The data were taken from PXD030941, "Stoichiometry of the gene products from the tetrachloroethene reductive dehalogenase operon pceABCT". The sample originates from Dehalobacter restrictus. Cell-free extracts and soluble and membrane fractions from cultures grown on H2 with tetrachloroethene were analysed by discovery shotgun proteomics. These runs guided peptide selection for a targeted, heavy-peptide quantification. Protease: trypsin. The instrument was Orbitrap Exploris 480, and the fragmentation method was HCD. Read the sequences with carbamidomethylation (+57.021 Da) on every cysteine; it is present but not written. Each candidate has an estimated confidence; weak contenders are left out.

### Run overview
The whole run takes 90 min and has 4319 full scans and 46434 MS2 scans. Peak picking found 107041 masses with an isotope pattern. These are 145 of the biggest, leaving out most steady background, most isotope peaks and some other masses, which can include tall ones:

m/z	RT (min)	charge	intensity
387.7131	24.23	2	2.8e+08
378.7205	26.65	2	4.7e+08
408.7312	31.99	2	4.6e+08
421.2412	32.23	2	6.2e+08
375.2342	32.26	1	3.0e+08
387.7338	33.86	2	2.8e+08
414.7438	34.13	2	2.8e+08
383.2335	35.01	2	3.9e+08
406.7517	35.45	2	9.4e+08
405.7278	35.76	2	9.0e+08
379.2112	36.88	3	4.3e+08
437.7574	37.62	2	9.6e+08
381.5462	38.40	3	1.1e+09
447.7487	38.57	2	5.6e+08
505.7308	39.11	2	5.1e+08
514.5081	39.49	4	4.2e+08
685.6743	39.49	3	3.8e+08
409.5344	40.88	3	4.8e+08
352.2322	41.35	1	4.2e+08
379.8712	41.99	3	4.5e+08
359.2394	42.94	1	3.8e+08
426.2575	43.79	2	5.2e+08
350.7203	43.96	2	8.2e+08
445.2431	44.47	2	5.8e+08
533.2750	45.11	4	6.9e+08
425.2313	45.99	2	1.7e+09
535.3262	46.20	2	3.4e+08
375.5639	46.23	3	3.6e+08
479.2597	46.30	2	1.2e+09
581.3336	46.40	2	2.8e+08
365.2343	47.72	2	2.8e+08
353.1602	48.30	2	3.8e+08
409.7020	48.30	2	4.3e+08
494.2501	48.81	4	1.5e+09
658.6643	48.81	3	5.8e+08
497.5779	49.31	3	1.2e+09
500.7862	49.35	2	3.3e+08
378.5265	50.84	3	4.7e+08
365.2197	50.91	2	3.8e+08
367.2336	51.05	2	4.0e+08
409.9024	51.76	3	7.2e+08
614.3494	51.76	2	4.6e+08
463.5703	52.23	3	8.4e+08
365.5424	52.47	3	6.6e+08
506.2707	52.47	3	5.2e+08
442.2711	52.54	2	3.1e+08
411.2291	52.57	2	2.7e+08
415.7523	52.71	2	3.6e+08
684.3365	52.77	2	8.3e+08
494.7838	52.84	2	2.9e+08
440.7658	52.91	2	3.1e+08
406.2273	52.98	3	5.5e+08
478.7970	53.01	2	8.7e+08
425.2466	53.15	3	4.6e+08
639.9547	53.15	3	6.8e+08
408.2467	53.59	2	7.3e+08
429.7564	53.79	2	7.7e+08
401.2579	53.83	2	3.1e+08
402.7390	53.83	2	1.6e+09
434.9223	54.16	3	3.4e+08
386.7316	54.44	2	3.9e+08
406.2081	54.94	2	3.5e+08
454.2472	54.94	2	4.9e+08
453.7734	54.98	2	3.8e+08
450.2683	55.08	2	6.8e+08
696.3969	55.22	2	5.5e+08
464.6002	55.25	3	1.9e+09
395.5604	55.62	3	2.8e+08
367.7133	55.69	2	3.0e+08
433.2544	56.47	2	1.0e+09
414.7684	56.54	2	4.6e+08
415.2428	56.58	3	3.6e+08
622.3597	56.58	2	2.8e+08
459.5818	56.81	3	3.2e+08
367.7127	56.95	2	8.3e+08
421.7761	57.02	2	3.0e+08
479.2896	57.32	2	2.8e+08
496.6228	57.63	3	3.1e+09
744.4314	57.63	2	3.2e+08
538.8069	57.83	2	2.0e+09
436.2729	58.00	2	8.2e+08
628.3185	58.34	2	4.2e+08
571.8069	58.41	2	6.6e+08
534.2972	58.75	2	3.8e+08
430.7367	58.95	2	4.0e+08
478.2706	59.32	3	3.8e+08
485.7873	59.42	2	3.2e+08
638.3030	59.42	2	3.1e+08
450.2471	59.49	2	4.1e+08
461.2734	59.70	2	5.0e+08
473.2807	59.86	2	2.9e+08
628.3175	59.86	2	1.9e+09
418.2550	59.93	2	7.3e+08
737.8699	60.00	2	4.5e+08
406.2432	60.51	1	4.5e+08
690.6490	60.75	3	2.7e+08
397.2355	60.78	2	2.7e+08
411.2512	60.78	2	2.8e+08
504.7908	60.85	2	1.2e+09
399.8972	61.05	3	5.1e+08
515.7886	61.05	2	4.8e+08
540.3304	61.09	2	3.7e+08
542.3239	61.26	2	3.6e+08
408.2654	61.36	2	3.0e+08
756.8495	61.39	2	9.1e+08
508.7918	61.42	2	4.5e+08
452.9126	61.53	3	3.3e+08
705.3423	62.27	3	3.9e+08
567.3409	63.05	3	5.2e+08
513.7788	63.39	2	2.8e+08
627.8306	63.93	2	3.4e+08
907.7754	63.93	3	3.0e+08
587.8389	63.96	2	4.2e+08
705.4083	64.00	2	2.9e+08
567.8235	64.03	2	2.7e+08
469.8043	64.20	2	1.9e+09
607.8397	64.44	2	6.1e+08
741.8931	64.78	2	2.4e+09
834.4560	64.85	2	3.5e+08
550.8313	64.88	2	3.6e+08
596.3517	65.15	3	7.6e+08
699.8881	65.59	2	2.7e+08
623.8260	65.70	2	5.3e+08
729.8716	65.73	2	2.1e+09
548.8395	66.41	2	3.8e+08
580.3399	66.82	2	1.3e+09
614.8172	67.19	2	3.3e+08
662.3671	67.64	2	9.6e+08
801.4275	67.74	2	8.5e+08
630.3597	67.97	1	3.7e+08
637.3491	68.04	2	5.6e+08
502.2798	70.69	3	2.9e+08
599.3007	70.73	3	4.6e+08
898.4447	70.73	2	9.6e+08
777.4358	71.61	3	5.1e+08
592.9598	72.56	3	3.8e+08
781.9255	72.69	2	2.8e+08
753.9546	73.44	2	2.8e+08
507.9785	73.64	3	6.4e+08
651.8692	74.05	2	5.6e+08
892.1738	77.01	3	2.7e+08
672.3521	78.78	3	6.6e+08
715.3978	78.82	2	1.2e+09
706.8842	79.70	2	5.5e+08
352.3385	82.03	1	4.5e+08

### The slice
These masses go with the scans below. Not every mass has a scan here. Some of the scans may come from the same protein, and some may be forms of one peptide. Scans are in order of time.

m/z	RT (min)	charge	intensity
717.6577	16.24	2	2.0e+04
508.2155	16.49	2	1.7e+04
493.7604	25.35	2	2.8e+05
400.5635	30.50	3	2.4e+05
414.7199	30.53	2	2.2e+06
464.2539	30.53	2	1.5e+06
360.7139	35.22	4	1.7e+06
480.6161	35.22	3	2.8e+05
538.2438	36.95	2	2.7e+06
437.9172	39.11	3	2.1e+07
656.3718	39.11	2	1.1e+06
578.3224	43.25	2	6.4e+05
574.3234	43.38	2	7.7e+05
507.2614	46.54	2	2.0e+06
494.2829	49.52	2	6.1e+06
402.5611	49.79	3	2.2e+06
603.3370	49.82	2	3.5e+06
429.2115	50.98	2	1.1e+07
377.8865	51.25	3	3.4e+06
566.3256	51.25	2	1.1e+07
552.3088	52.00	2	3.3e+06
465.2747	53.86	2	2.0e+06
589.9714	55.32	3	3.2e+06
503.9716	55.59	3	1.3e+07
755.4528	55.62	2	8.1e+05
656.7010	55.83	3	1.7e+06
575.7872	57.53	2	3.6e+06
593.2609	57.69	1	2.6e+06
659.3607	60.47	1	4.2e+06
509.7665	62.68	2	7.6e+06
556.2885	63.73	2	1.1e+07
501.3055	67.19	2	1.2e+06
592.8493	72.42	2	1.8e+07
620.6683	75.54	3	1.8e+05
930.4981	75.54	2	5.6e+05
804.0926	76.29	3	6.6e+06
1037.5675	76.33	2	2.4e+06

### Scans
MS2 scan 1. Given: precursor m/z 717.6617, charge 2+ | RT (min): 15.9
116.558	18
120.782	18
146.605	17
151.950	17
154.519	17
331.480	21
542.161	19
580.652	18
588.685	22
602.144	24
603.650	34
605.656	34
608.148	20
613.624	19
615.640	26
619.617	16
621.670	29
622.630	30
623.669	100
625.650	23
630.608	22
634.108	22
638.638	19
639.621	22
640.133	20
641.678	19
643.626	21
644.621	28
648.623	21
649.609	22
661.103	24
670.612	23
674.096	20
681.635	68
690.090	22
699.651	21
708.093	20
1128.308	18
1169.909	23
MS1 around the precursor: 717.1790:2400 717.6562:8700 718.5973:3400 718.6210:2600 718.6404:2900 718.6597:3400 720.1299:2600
Match: not identified

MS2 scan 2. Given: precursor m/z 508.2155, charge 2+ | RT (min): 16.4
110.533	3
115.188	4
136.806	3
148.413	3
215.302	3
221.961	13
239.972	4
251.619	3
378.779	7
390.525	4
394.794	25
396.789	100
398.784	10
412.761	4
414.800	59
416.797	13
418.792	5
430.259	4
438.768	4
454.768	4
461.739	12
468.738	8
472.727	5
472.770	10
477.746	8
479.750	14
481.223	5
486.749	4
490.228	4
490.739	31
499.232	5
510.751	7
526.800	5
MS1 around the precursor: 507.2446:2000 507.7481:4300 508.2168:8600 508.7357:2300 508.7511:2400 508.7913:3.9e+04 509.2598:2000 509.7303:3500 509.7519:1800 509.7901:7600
Match: no reliable match

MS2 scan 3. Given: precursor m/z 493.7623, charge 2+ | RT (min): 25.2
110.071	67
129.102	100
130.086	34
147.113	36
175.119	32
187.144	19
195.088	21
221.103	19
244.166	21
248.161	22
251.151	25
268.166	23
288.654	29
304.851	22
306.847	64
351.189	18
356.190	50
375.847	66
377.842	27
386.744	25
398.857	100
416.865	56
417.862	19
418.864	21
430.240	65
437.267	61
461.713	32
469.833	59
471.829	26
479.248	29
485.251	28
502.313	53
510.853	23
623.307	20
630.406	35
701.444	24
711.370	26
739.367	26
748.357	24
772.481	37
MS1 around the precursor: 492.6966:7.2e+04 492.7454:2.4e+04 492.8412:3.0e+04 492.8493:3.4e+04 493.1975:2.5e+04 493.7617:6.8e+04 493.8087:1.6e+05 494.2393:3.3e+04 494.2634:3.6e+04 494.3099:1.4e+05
Match: GHRQPYTK
How sure: 0.99
Other contenders: none close
Interpreted peaks:
129.102 → y1-H2O
110.071 → imm H
147.113 → y1
130.086 → y1-NH3
479.248 → b4
288.654 → b5 2+
485.251 → prec-NH3 2+
711.370 → a6
739.367 → b6
248.161 → y2
195.088 → b2
351.189 → b3

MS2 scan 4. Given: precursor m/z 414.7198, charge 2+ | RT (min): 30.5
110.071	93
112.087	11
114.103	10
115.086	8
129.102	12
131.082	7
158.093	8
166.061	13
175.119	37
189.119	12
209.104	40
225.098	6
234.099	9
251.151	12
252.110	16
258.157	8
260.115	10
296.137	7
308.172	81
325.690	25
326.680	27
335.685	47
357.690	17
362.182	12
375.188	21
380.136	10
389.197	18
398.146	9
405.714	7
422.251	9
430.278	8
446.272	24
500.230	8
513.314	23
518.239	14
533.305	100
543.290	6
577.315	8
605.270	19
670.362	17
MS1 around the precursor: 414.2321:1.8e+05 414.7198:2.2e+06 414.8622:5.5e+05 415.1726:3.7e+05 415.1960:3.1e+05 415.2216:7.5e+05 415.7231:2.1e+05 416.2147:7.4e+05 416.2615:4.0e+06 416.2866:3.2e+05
Match: GTHSTLGR
How sure: 0.95
Other contenders: none close
Protein: Large ribosomal subunit protein uL4 (rplD, A0A857DH75)
Interpreted peaks:
533.305 → y5
110.071 → imm H
335.685 → y6 2+
175.119 → y1
326.680 → y6-H2O 2+
446.272 → y4
670.362 → y6
112.087 → imm R-NH3
158.093 → y1-NH3
296.137 → b3
405.714 → prec-H2O 2+
131.082 → a2
225.098 → int HS

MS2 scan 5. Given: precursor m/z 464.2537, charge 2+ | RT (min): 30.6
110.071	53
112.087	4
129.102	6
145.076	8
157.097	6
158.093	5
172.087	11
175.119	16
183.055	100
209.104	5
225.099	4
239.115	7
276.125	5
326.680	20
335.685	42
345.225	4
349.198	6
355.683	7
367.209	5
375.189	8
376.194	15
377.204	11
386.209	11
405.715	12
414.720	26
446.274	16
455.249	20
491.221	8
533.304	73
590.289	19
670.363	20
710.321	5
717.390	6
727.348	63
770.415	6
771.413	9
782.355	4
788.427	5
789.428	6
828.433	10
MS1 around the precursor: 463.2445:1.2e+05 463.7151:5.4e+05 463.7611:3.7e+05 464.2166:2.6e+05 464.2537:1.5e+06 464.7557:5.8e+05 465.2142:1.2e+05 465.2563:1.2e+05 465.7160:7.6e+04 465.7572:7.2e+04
Compared with scan 4, the neutral mass is about 99.07 Da heavier. The two peak together, so the shorter may have broken off the longer in the ion source. Shared peaks include that scan's y1, y4, y5, y6 and y6 2+.
Match: VGTHSTLGR
How sure: 0.99
Other contenders: none close
Protein: Large ribosomal subunit protein uL4 (rplD, A0A857DH75)
Interpreted peaks:
533.304 → y5
110.071 → imm H
335.685 → y6 2+
414.720 → y8 2+
670.363 → y6
326.680 → y6-H2O 2+
455.249 → prec-H2O 2+
175.119 → y1
446.274 → y4
405.715 → y8-H2O 2+
386.209 → y7 2+
828.433 → y8
771.413 → y7
239.115 → int TH
157.097 → b2
129.102 → a2
158.093 → y1-NH3
112.087 → imm R-NH3
345.225 → y3
225.099 → int HS

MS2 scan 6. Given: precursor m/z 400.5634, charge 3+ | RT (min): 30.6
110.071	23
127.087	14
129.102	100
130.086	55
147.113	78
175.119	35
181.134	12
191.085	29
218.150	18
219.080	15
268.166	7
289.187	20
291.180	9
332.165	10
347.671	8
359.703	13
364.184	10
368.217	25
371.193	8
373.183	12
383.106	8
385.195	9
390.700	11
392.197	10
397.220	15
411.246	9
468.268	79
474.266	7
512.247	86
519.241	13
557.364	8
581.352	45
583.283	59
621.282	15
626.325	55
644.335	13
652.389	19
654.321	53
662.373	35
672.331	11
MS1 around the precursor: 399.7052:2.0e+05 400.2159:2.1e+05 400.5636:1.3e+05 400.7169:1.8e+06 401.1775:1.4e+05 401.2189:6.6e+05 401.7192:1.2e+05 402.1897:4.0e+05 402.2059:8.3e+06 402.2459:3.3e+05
Match: unassigned
A peptide near this m/z would explain some peaks: M[+15.9949]AIGHVR (2+, m/z 400.22): y1 175.119, b2 219.080, b3 332.165, y3 411.246, y4 468.268, y5 581.352, y6 652.389

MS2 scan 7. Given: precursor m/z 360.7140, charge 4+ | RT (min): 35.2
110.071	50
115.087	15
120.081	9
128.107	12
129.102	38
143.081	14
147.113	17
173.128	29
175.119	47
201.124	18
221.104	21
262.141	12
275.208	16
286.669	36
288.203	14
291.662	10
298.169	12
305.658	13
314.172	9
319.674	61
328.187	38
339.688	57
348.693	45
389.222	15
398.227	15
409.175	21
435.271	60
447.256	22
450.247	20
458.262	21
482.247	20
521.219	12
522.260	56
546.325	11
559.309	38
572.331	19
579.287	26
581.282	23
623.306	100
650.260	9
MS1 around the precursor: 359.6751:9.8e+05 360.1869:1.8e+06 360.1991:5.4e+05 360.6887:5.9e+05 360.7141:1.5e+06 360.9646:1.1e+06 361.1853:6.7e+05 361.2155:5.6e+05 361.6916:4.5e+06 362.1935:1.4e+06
Match: RTSHITVVVGDKK
How sure: 0.99
Other contenders: none close
Protein: Large ribosomal subunit protein uL22 (rplV, A0A857DGI9)
Interpreted peaks:
339.688 → b6-H2O 2+
110.071 → imm H
348.693 → b6 2+
129.102 → y1-H2O
447.256 → y4
482.247 → b4
147.113 → y1
275.208 → y2
398.227 → b7 2+
298.169 → b5 2+
546.325 → y5

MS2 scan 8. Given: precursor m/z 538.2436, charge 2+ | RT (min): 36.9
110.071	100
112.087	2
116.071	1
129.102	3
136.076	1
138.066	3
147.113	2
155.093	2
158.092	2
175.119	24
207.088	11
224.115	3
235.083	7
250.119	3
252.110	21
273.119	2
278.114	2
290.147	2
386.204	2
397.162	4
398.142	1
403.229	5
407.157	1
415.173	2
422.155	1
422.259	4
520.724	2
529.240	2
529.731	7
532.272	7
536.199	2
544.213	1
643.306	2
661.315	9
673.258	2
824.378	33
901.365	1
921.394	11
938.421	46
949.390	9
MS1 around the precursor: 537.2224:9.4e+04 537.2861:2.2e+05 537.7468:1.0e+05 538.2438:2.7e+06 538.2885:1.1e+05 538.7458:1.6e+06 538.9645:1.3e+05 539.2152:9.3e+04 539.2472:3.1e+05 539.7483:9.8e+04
Match: HNYEELDR
How sure: 0.99
Other contenders: none close
Protein: Mycofactocin maturase MftC (nirJ1, A0A857DNN9)
Interpreted peaks:
110.071 → imm H
938.421 → y7
824.378 → y6
175.119 → y1
252.110 → b2
921.394 → y7-NH3
661.315 → y5
529.731 → prec-NH3 2+
235.083 → b2-NH3
532.272 → y4
403.229 → y3
397.162 → b3-H2O
224.115 → a2
250.119 → int NY-CO
273.119 → y2-NH3
158.092 → y1-NH3
673.258 → b5
278.114 → int NY
112.087 → imm R-NH3
529.240 → prec-H2O 2+
536.199 → int NYEE
290.147 → y2
415.173 → b3
643.306 → y5-H2O
386.204 → y3-NH3
901.365 → b7
544.213 → b4
422.155 → int YEE
136.076 → imm Y
398.142 → b3-NH3
407.157 → int NYE

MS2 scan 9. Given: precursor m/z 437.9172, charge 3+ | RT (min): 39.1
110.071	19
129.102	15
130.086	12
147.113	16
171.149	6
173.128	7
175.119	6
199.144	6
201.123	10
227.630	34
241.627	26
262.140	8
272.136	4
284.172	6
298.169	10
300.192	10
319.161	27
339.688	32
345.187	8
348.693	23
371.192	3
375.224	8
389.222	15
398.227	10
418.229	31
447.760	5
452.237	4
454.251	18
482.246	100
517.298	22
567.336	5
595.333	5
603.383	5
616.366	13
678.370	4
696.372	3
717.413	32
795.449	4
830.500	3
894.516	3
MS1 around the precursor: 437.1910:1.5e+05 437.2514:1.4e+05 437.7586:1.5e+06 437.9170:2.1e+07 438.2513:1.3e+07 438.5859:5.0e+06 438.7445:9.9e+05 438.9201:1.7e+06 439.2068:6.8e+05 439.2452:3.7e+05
Against scan 7, the neutral mass is about 128.10 Da lighter. Recurring here: scan 7's b4, b5 2+, b6 2+, b7 2+ and y1. Shifted by that mass: scan 7's y4 to 319.161 (y3 here), y5 to 418.229 (y4 here).
Match: RTSHITVVVGDK
How sure: 0.99
Other contenders: none close
Protein: Large ribosomal subunit protein uL22 (rplV, A0A857DGI9)
Interpreted peaks:
482.246 → b4
339.688 → b6-H2O 2+
717.413 → y7
418.229 → y4
319.161 → y3
241.627 → b4 2+
348.693 → b6 2+
517.298 → y5
110.071 → imm H
454.251 → a4
147.113 → y1
129.102 → y1-H2O
389.222 → b7-H2O 2+
616.366 → y6
130.086 → y1-NH3
300.192 → int TVV
398.227 → b7 2+
298.169 → b5 2+
201.123 → int TV
262.140 → y2
345.187 → b3
173.128 → int TV-CO
171.149 → int VV-CO
199.144 → int VV
447.760 → b8 2+
595.333 → b5
567.336 → a5
795.449 → b7
678.370 → b6-H2O
696.372 → b6
371.192 → int VVGD
830.500 → y8
894.516 → b8

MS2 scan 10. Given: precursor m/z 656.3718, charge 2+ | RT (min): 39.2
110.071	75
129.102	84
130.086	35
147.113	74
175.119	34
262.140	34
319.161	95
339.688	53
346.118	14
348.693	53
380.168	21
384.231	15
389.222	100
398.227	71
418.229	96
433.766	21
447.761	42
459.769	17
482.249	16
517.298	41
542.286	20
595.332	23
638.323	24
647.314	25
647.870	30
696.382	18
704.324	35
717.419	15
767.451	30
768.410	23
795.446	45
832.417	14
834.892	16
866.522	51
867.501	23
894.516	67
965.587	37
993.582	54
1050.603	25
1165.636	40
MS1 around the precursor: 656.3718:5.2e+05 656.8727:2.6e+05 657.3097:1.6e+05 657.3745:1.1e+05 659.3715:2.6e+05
The same neutral mass as scan 9, in a different charge state and at about the same time. Recurring here: that scan's b8, b8 2+, y1, y2, y3, y4, y5 and y7.
Match: RTSHITVVVGDK
How sure: 0.99
Other contenders: none close
Protein: Large ribosomal subunit protein uL22 (rplV, A0A857DGI9)
Interpreted peaks:
389.222 → b7-H2O 2+
418.229 → y4
319.161 → y3
129.102 → y1-H2O
110.071 → imm H
147.113 → y1
398.227 → b7 2+
894.516 → b8
993.582 → b9
348.693 → b6 2+
339.688 → b6-H2O 2+
866.522 → a8
795.446 → b7
447.761 → b8 2+
517.298 → y5
1165.636 → b11
965.587 → a9
130.086 → y1-NH3
262.140 → y2
767.451 → a7
1050.603 → b10
595.332 → b5
696.382 → b6
482.249 → b4
717.419 → y7

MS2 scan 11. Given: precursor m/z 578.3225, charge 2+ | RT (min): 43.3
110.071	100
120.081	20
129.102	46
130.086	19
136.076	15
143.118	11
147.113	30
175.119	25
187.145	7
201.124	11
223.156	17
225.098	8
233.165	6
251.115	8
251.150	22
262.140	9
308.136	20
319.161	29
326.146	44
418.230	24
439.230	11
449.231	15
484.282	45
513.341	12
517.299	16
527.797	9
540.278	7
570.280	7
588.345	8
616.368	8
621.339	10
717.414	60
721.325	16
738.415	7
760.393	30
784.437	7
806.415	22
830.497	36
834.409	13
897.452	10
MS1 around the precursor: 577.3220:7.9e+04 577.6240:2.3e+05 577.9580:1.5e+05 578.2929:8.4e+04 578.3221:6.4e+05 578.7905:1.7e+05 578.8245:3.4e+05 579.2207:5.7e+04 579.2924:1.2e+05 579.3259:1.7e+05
Against scan 10, this peptide measures about 156.10 Da lighter. Recurring here: scan 10's y1, y2, y3, y4, y5 and y7. Shifted by that mass: scan 10's b4 to 326.146 (b3 here), b5 to 439.230 (b4 here), b6 to 540.278 (b5 here), b8 to 738.415 (b7 here).
Match: TSHITVVVGDK
How sure: 0.99
Other contenders: none close
Protein: Large ribosomal subunit protein uL22 (rplV, A0A857DGI9)
Interpreted peaks:
110.071 → imm H
717.414 → y7
129.102 → y1-H2O
484.282 → y9 2+
326.146 → b3
830.497 → y8
147.113 → y1
319.161 → y3
418.230 → y4
251.150 → int HI
308.136 → b3-H2O
130.086 → y1-NH3
223.156 → int HI-CO
517.299 → y5
201.124 → int TV
439.230 → b4
621.339 → b6-H2O
262.140 → y2
527.797 → y10 2+
225.098 → int SH
616.368 → y6
540.278 → b5
738.415 → b7
Another precursor seems to contribute: RGYSAEGIHGDLTQAR (3+, m/z 577.62): y1 175.119, y5 588.345, b7 721.325, y7 760.393, b8 834.409, y8 897.452

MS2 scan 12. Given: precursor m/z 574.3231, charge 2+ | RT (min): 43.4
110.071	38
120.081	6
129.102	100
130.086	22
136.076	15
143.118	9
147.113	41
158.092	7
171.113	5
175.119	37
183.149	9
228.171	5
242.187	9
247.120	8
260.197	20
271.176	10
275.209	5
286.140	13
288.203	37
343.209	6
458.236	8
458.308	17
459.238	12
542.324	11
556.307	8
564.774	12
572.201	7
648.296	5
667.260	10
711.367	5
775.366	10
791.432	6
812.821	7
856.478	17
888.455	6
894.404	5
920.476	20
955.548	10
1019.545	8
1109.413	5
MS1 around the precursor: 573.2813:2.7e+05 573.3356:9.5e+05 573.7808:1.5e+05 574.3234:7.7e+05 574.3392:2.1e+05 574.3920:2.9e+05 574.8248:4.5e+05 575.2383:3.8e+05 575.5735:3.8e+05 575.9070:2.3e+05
Match: KVEEAM[+15.9949]AILK
How sure: 0.99
Other contenders: none close
Protein: Large ribosomal subunit protein uL22 (rplV, A0A857DGI9)
Interpreted peaks:
129.102 → y1-H2O
147.113 → y1
130.086 → y1-NH3
920.476 → y8
260.197 → y2
856.478 → y8-CH4SO
542.324 → prec-CH4SO 2+
775.366 → b7
955.548 → y9-CH4SO
242.187 → y2-H2O
1019.545 → y9
888.455 → b8
791.432 → y7
711.367 → b7-CH4SO
228.171 → b2

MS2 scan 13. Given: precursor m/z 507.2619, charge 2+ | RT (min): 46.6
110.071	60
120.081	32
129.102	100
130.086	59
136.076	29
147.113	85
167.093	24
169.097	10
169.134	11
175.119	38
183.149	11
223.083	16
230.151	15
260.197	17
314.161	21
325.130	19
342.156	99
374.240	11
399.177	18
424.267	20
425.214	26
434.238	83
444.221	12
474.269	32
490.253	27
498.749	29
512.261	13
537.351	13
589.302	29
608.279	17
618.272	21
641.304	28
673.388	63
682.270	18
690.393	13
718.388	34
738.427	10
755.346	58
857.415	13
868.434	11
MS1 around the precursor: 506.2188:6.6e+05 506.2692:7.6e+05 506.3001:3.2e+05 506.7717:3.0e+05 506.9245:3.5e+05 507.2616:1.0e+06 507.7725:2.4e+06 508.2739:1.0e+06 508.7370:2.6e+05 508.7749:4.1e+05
Match: RLGFDYSR
How sure: 0.35
Other contenders: none close
Protein: MazG-like family protein (GQ588_14750, A0A857DLX3), if the peptide is right
Interpreted peaks:
175.119 → y1
120.081 → imm F
589.302 → b5
136.076 → imm Y
498.749 → prec-NH3 2+
425.214 → y3
857.415 → y7

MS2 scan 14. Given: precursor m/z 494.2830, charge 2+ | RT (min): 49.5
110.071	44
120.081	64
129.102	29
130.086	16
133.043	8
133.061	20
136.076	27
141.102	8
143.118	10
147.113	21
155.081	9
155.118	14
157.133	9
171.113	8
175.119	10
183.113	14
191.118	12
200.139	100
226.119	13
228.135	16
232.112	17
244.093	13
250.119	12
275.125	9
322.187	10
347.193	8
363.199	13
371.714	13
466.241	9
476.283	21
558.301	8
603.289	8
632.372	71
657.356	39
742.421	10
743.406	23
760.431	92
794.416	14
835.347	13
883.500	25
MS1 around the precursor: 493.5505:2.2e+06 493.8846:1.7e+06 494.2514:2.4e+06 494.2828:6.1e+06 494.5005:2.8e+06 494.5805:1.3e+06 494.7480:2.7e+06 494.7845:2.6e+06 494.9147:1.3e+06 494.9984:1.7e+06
Match: NIQGVLTSR
How sure: 0.99
Other contenders: none close
Protein: Large ribosomal subunit protein uL4 (rplD, A0A857DH75)
Interpreted peaks:
200.139 → a2
760.431 → y7
632.372 → y6
743.406 → y7-NH3
476.283 → y4
228.135 → b2
371.714 → y7-H2O 2+
363.199 → y3
175.119 → y1
742.421 → y7-H2O

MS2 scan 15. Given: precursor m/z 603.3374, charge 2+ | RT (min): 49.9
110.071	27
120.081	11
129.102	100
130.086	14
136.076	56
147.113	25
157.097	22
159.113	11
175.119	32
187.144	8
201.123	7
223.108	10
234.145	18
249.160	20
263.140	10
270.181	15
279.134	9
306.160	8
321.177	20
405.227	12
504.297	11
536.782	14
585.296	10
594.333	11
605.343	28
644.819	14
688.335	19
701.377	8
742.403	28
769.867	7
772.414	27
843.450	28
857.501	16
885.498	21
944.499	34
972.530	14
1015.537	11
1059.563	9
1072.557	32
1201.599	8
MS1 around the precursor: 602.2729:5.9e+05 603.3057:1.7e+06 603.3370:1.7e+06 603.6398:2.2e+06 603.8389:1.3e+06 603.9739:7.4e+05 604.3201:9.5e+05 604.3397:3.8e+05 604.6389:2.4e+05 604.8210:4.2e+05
Match: RLALCSALSSK
How sure: 0.99
Other contenders: none close
Protein: Large ribosomal subunit protein uL4 (rplD, A0A857DH75)
Interpreted peaks:
129.102 → y1-H2O
772.414 → b7
147.113 → y1
885.498 → b8
321.177 → y3
234.145 → y2
857.501 → a8
130.086 → y1-NH3
972.530 → b9
594.333 → prec-H2O 2+
1059.563 → b10
701.377 → b6
Another precursor seems to contribute: GVIYSSEGATTHTVVMR (3+, m/z 603.31): b2 157.097, y1 175.119, b3 270.181, y2 306.160, y3 405.227, y4 504.297, y5 605.343, y6 742.403, y7 843.450, y8 944.499, y9 1015.537, y10 1072.557, y11 1201.599

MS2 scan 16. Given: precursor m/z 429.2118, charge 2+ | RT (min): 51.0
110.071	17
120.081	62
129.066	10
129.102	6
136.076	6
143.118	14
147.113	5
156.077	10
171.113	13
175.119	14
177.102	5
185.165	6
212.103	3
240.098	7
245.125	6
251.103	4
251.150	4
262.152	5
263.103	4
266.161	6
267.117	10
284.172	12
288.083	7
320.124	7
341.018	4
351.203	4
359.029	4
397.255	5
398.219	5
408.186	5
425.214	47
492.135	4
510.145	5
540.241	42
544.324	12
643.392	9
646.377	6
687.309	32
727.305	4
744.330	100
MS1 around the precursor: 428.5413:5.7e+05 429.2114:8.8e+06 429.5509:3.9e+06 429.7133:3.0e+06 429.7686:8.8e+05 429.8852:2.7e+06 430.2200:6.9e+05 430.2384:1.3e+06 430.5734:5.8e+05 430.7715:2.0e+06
Match: LGFDYSR
How sure: 0.99
Other contenders: none close
Protein: MazG-like family protein (GQ588_14750, A0A857DLX3)
Interpreted peaks:
744.330 → y6
120.081 → imm F
425.214 → y3
540.241 → y4
687.309 → y5
143.118 → a2
175.119 → y1
171.113 → b2
320.124 → int GFD
136.076 → imm Y
245.125 → y2-NH3
408.186 → y3-NH3
262.152 → y2
263.103 → int FD
251.103 → int YS
727.305 → y6-NH3

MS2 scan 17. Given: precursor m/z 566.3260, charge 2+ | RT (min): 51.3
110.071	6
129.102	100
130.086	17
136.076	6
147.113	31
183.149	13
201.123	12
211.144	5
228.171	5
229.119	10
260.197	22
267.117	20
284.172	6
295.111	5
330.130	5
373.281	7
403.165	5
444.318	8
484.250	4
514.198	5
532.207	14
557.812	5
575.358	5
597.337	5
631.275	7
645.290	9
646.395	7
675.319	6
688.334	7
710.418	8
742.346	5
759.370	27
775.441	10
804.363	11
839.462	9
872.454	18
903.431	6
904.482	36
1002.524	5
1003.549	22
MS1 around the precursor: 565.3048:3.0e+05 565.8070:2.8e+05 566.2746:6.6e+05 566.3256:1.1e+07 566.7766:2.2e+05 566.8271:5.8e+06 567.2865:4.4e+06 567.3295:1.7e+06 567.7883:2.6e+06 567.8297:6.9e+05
Against scan 12, the neutral mass is about 15.99 Da lighter. The peaks in common include that scan's b2, y1 and y2. Shifted by that mass: that scan's b7 to 759.370, b8 to 872.454, y7 to 775.441, y8 to 904.482, y9 to 1003.549.
Match: KVEEAMAILK
How sure: 0.99
Other contenders: none close
Protein: Large ribosomal subunit protein uL22 (rplV, A0A857DGI9)
Interpreted peaks:
129.102 → y1-H2O
904.482 → y8
147.113 → y1
759.370 → b7
260.197 → y2
1003.549 → y9
872.454 → b8
130.086 → y1-NH3
201.123 → int VE-CO
229.119 → int VE
775.441 → y7
444.318 → y4
646.395 → y6
373.281 → y3
688.334 → b6
228.171 → b2
403.165 → int EAMA
742.346 → b7-NH3
330.130 → int EEA
557.812 → prec-NH3 2+
575.358 → y5
211.144 → b2-NH3

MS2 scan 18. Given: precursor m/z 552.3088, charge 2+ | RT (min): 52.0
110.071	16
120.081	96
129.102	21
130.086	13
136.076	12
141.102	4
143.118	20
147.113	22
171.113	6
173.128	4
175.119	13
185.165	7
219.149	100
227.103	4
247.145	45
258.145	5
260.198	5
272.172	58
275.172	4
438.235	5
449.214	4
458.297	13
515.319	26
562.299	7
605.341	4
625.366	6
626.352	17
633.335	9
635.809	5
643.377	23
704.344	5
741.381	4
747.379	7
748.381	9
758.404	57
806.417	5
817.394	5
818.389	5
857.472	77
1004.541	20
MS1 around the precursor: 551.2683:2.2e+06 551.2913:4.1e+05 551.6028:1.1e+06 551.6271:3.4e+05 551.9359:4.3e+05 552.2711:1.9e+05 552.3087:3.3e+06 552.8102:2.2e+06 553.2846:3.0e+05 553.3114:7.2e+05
Match: VFVDQGPTLK
How sure: 0.99
Other contenders: none close
Protein: Large ribosomal subunit protein uL22 (rplV, A0A857DGI9)
Interpreted peaks:
219.149 → a2
120.081 → imm F
857.472 → y8
758.404 → y7
247.145 → b2
515.319 → y5
643.377 → y6
147.113 → y1
129.102 → y1-H2O
1004.541 → y9
626.352 → y6-NH3
458.297 → y4
130.086 → y1-NH3
625.366 → y6-H2O
260.198 → y2
741.381 → y7-NH3

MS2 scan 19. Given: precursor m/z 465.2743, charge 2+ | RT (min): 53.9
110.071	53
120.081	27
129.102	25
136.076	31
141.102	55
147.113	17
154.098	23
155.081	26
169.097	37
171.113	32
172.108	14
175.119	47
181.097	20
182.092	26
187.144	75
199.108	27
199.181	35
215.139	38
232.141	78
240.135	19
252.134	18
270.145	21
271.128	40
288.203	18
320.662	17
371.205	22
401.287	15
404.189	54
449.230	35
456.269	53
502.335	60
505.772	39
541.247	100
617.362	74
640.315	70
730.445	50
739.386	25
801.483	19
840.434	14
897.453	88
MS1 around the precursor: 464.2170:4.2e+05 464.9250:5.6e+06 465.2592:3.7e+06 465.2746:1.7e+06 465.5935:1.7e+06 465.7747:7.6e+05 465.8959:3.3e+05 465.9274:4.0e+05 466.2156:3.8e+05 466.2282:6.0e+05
Match: QALDTIIR
How sure: 0.99
Other contenders: none close
Protein: Mycofactocin maturase MftC (nirJ1, A0A857DNN9)
Interpreted peaks:
617.362 → y5
502.335 → y4
456.269 → prec-H2O 2+
730.445 → y6
175.119 → y1
182.092 → b2-H2O
801.483 → y7
288.203 → y2
401.287 → y3
172.108 → a2
Another precursor seems to contribute: APTIIGTVVHGDGR (3+, m/z 464.93): b2 169.097, y2 232.141, b3 270.145, y4 404.189, y5 541.247, y6 640.315, y7 739.386, y8 840.434, y9 897.453

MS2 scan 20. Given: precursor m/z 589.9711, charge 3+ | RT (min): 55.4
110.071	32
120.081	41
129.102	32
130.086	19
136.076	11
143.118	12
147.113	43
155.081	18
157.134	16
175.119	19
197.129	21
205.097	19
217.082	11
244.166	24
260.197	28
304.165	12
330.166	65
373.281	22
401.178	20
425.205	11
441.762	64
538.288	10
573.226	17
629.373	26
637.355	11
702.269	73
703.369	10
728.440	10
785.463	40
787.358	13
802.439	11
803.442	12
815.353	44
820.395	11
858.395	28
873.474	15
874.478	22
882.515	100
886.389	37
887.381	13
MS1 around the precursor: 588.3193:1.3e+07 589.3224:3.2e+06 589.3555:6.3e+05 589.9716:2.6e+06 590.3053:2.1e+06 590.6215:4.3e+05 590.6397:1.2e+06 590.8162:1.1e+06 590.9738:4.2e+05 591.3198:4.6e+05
Match: unknown

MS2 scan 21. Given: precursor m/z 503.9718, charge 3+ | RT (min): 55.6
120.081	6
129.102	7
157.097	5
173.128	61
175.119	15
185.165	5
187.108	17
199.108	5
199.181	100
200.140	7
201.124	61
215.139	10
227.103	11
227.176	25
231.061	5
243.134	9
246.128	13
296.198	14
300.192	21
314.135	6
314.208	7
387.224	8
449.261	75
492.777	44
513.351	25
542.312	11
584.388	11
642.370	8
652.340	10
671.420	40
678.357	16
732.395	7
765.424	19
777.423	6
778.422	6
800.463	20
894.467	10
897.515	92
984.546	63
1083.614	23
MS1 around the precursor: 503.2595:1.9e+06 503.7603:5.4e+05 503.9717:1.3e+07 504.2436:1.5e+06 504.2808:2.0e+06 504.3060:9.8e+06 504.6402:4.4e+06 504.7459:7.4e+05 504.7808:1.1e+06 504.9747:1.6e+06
Match: IISIVSPESAPIKR
How sure: 0.99
Other contenders: none close
Interpreted peaks:
199.181 → a2
897.515 → y8
449.261 → y8 2+
984.546 → y9
173.128 → int IS-CO
201.124 → int IS
492.777 → y9 2+
671.420 → y6
513.351 → y4
227.176 → b2
1083.614 → y10
300.192 → int SIV
800.463 → y7
187.108 → int VS
175.119 → y1
296.198 → b3-H2O
227.103 → int PE
542.312 → y10 2+
584.388 → y5
642.370 → y12 2+
387.224 → int SIVS
200.140 → y3-NH3 2+
314.208 → b3
314.135 → int SPE
199.108 → int PE-CO

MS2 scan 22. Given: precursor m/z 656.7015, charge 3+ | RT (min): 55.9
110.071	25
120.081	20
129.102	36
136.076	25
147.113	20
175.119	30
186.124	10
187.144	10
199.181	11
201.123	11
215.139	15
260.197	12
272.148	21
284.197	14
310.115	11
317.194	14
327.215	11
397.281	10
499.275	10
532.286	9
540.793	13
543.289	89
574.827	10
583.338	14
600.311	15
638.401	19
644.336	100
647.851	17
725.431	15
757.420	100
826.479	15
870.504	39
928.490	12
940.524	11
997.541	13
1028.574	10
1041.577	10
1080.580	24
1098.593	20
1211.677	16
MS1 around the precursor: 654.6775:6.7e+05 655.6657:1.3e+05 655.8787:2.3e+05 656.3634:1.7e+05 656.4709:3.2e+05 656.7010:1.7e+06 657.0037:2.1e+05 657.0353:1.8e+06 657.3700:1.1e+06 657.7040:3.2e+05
Match: GIRPTLSTNGTLITPEAAR
How sure: 0.99
Other contenders: none close
Protein: Mycofactocin maturase MftC (nirJ1, A0A857DNN9)
Interpreted peaks:
757.420 → y7
644.336 → y6
543.289 → y5
870.504 → y8
175.119 → y1
1080.580 → b11-H2O
272.148 → y5 2+
1098.593 → b11
638.401 → b6
1211.677 → b12
826.479 → b8
725.431 → b7
215.139 → int TL
317.194 → y3
997.541 → b10
540.793 → b11-H2O 2+
327.215 → b3
940.524 → b9
201.123 → int LS
187.144 → int TL-CO
499.275 → b10 2+
1028.574 → y10

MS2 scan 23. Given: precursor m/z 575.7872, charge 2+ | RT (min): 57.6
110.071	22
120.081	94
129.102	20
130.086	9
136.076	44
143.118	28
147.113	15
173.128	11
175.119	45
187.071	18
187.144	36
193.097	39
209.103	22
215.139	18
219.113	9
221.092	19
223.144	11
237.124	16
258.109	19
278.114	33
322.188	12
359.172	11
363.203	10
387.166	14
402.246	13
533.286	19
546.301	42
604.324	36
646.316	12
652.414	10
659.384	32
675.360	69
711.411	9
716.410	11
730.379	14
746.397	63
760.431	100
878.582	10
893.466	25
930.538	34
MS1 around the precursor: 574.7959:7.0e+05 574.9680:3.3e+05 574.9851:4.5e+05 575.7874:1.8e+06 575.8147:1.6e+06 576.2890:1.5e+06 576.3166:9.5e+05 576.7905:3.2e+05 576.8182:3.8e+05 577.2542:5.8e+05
Match: EGAFAAAMGGIR
How sure: 0.99
Other contenders: none close
Protein: Mycofactocin maturase MftC (nirJ1, A0A857DNN9)
Interpreted peaks:
120.081 → imm F
675.360 → y7
746.397 → y8
175.119 → y1
604.324 → y6
893.466 → y9
533.286 → y5
258.109 → b3
187.071 → b2
387.166 → b4-H2O
402.246 → y4
359.172 → int MGGI
Another precursor seems to contribute: GYGITLGNSLR (2+, m/z 575.81): b2 221.092, b3 278.114, y5 546.301, y6 659.384, y7 760.431, y9 930.538

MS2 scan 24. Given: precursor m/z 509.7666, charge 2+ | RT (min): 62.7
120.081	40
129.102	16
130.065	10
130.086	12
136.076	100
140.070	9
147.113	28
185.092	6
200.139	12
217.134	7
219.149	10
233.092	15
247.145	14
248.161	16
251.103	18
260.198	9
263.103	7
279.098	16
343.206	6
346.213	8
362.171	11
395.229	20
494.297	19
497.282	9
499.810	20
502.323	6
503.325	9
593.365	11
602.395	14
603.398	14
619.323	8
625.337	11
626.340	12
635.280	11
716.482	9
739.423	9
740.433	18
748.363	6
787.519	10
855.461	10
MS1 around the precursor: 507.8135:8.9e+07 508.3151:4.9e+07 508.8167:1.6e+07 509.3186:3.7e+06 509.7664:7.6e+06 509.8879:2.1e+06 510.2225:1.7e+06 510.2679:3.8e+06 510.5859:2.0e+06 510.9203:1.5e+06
Match: YDFVVFTK
How sure: 0.99
Other contenders: none close
Protein: Large ribosomal subunit protein uL4 (rplD, A0A857DH75)
Interpreted peaks:
136.076 → imm Y
120.081 → imm F
147.113 → y1
395.229 → y3
494.297 → y4
740.433 → y6
251.103 → a2
279.098 → b2
129.102 → y1-H2O
248.161 → y2
247.145 → int FV
130.086 → y1-NH3
593.365 → y5
362.171 → int DFV
855.461 → y7
219.149 → int FV-CO
346.213 → int FVV
263.103 → int DF

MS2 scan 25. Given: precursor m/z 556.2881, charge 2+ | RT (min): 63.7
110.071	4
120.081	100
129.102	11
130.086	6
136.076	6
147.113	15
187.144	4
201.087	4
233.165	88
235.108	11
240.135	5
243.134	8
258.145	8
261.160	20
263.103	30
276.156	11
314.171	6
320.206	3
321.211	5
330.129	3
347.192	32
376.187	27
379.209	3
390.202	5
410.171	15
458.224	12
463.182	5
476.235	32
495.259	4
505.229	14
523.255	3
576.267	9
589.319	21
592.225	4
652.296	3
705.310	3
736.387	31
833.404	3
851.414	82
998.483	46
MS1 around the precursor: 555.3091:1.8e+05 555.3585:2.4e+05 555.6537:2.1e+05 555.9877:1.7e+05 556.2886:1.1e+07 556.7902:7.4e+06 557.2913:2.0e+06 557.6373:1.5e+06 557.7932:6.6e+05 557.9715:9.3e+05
Match: IFDFIEAEK
How sure: 0.99
Other contenders: none close
Protein: Mycofactocin maturase MftC (nirJ1, A0A857DNN9)
Interpreted peaks:
120.081 → imm F
233.165 → a2
851.414 → y7
998.483 → y8
476.235 → y4
347.192 → y3
736.387 → y6
263.103 → int FD
376.187 → b3
589.319 → y5
261.160 → b2
147.113 → y1
410.171 → int FDF
505.229 → int DFIE
458.224 → y4-H2O
235.108 → int FD-CO
129.102 → y1-H2O
276.156 → y2
258.145 → y2-H2O
243.134 → int IE
130.086 → y1-NH3
314.171 → int IEA
390.202 → int FIE
495.259 → a4
201.087 → int EA
330.129 → int EAE
523.255 → b4
833.404 → y7-H2O

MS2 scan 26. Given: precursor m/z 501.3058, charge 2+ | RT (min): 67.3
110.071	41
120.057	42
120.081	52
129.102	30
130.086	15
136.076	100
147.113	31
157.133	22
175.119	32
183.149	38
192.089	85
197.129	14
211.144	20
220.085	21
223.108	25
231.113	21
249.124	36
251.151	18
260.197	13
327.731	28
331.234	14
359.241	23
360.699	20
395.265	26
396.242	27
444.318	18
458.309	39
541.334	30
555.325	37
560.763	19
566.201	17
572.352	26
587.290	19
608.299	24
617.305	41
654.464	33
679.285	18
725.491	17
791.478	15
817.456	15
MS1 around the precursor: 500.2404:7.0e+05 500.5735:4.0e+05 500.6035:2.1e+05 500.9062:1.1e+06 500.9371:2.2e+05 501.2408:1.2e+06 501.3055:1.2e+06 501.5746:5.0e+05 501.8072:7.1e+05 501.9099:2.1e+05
Match: EFAPLLAIK
How sure: 0.99
Other contenders: none close
Protein: AAA family ATPase (GQ588_00660, A0A857DG77)
Interpreted peaks:
120.081 → imm F
249.124 → a2
147.113 → y1
129.102 → y1-H2O
327.731 → y6 2+
395.265 → int APLL
444.318 → y4
725.491 → y7
130.086 → y1-NH3
331.234 → y3
260.197 → y2

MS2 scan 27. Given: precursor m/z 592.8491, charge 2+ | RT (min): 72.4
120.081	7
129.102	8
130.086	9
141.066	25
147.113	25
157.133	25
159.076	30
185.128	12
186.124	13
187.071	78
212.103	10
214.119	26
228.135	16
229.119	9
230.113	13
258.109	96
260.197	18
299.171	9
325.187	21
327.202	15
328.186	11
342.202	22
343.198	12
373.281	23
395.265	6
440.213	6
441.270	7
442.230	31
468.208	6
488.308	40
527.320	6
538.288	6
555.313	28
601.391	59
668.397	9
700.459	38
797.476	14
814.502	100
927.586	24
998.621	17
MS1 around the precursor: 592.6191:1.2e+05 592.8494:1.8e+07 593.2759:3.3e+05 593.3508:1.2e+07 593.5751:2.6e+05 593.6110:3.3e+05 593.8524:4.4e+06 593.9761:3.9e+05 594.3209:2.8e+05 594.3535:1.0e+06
Match: ADALNVIDLLK
How sure: 0.99
Other contenders: none close
Protein: Large ribosomal subunit protein uL4 (rplD, A0A857DH75)
Interpreted peaks:
814.502 → y7
258.109 → b3
187.071 → b2
601.391 → y5
488.308 → y4
700.459 → y6
442.230 → int NVID
159.076 → a2
214.119 → int NV
157.133 → int AL-CO
147.113 → y1
927.586 → y8
373.281 → y3
342.202 → int IDL
260.197 → y2
998.621 → y9
228.135 → int LN
327.202 → int LNV
797.476 → y7-NH3
230.113 → a3
186.124 → int NV-CO
185.128 → int AL
328.186 → int VID
229.119 → int ID
130.086 → y1-NH3
299.171 → int ALN
129.102 → y1-H2O
441.270 → int VIDL
468.208 → b5-NH3

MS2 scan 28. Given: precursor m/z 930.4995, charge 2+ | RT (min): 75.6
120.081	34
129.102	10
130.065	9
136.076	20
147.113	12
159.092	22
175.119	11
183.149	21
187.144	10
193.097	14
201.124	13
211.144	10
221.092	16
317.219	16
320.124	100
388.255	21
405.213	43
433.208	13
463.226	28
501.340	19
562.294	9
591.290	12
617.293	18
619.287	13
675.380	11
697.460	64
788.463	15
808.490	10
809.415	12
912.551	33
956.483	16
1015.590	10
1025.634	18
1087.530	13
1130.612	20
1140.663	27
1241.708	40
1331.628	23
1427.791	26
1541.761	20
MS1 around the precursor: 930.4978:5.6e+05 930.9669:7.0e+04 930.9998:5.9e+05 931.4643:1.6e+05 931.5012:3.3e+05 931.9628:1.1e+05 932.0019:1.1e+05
Match: FGDIWTDLSQPVLAGLK
How sure: 0.99
Other contenders: none close
Protein: Mycofactocin maturase MftC (nirJ1, A0A857DNN9)
Interpreted peaks:
320.124 → b3
697.460 → y7
405.213 → a4
1241.708 → y12
120.081 → imm F
912.551 → y9
1140.663 → y11
1427.791 → y13
159.092 → imm W
388.255 → y4
501.340 → y5
1025.634 → y10
317.219 → y3
201.124 → int LS
433.208 → b4
619.287 → b5
147.113 → y1
591.290 → a5
129.102 → y1-H2O
808.490 → y8-NH3

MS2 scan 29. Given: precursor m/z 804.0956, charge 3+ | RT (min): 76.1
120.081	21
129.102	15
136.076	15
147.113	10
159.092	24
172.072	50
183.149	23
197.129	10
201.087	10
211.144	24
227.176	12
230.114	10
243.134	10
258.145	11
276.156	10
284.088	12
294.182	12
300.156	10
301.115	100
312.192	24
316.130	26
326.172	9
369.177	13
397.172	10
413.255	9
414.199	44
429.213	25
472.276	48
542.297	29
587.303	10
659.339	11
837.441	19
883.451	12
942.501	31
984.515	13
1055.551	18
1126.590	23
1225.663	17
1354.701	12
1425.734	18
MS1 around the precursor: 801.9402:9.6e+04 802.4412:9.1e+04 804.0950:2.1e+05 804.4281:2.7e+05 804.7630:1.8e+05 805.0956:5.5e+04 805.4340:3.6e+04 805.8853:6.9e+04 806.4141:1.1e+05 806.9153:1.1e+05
Match: NGEIIPLTFAEVAAFHLDPVEK
How sure: 0.99
Other contenders: none close
Protein: AmmeMemoRadiSam system radical SAM enzyme (amrS, A0A857DK81)
Interpreted peaks:
301.115 → b3
172.072 → b2
472.276 → y4
414.199 → b4
942.501 → y17 2+
312.192 → int PLT
211.144 → int IP
1126.590 → y10
183.149 → int IP-CO
120.081 → imm F
837.441 → y7
1055.551 → y9
1425.734 → y13
1225.663 → y11
129.102 → y1-H2O
984.515 → y8
1354.701 → y12
227.176 → int II
294.182 → int PLT-H2O
284.088 → b3-NH3
659.339 → int PLTFAE
258.145 → y2-H2O
300.156 → int GEI
147.113 → y1
201.087 → int AE
397.172 → b4-NH3
587.303 → y5
243.134 → int EI
197.129 → int PV
276.156 → y2
326.172 → int LDP

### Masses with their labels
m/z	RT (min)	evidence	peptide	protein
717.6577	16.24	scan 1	unassigned	-
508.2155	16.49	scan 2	unassigned	-
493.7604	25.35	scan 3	GHRQPYTK	-
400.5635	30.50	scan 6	unassigned	-
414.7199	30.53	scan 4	GTHSTLGR	rplD
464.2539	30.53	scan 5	VGTHSTLGR	rplD
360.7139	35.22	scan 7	RTSHITVVVGDKK	rplV
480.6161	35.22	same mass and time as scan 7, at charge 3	RTSHITVVVGDKK	rplV
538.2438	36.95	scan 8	HNYEELDR	nirJ1
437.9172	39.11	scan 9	RTSHITVVVGDK	rplV
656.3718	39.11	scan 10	RTSHITVVVGDK	rplV
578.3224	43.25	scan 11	TSHITVVVGDK	rplV
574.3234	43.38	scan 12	KVEEAM[+15.9949]AILK	rplV
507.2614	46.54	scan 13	RLGFDYSR (only a guess)	MazG-like family protein (A0A857DLX3), if the peptide is right
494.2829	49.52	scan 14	NIQGVLTSR	rplD
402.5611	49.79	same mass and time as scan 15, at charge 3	RLALCSALSSK	rplD
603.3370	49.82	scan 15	RLALCSALSSK	rplD
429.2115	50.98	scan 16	LGFDYSR	MazG-like family protein (A0A857DLX3)
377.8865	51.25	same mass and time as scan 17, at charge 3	KVEEAMAILK	rplV
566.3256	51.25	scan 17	KVEEAMAILK	rplV
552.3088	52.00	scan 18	VFVDQGPTLK	rplV
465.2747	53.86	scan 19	QALDTIIR	nirJ1
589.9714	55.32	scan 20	unassigned	-
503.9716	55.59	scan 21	IISIVSPESAPIKR	-
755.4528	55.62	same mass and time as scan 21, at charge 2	IISIVSPESAPIKR	-
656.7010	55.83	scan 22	GIRPTLSTNGTLITPEAAR	nirJ1
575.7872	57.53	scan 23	EGAFAAAMGGIR	nirJ1
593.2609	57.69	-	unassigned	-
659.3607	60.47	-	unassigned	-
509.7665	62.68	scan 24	YDFVVFTK	rplD
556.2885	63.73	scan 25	IFDFIEAEK	nirJ1
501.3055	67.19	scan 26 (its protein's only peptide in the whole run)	EFAPLLAIK	AAA family ATPase (A0A857DG77) (rests on one peptide)
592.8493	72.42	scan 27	ADALNVIDLLK	rplD
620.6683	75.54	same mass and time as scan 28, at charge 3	FGDIWTDLSQPVLAGLK	nirJ1
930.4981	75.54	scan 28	FGDIWTDLSQPVLAGLK	nirJ1
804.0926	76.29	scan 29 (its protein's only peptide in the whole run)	NGEIIPLTFAEVAAFHLDPVEK	amrS (rests on one peptide)
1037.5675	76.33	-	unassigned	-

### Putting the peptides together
- Scans 4, 5, 14, 15, 24 and 27: 6 peptides of Large ribosomal subunit protein uL4 (rplD, A0A857DH75). These scans cover residues 46-54, 107-117 and 170-197 of its 210 residues.
- Scans 7, 9, 10, 11, 12, 17 and 18: 5 peptides of Large ribosomal subunit protein uL22 (rplV, A0A857DGI9). These scans cover residues 28-37, 74-83 and 99-111 of its 113 residues.
- Scans 8, 19, 22, 23, 25 and 28: 6 peptides of Mycofactocin maturase MftC (nirJ1, A0A857DNN9). These scans cover residues 111-129, 157-168, 186-202, 232-239 and 324-340 of its 397 residues.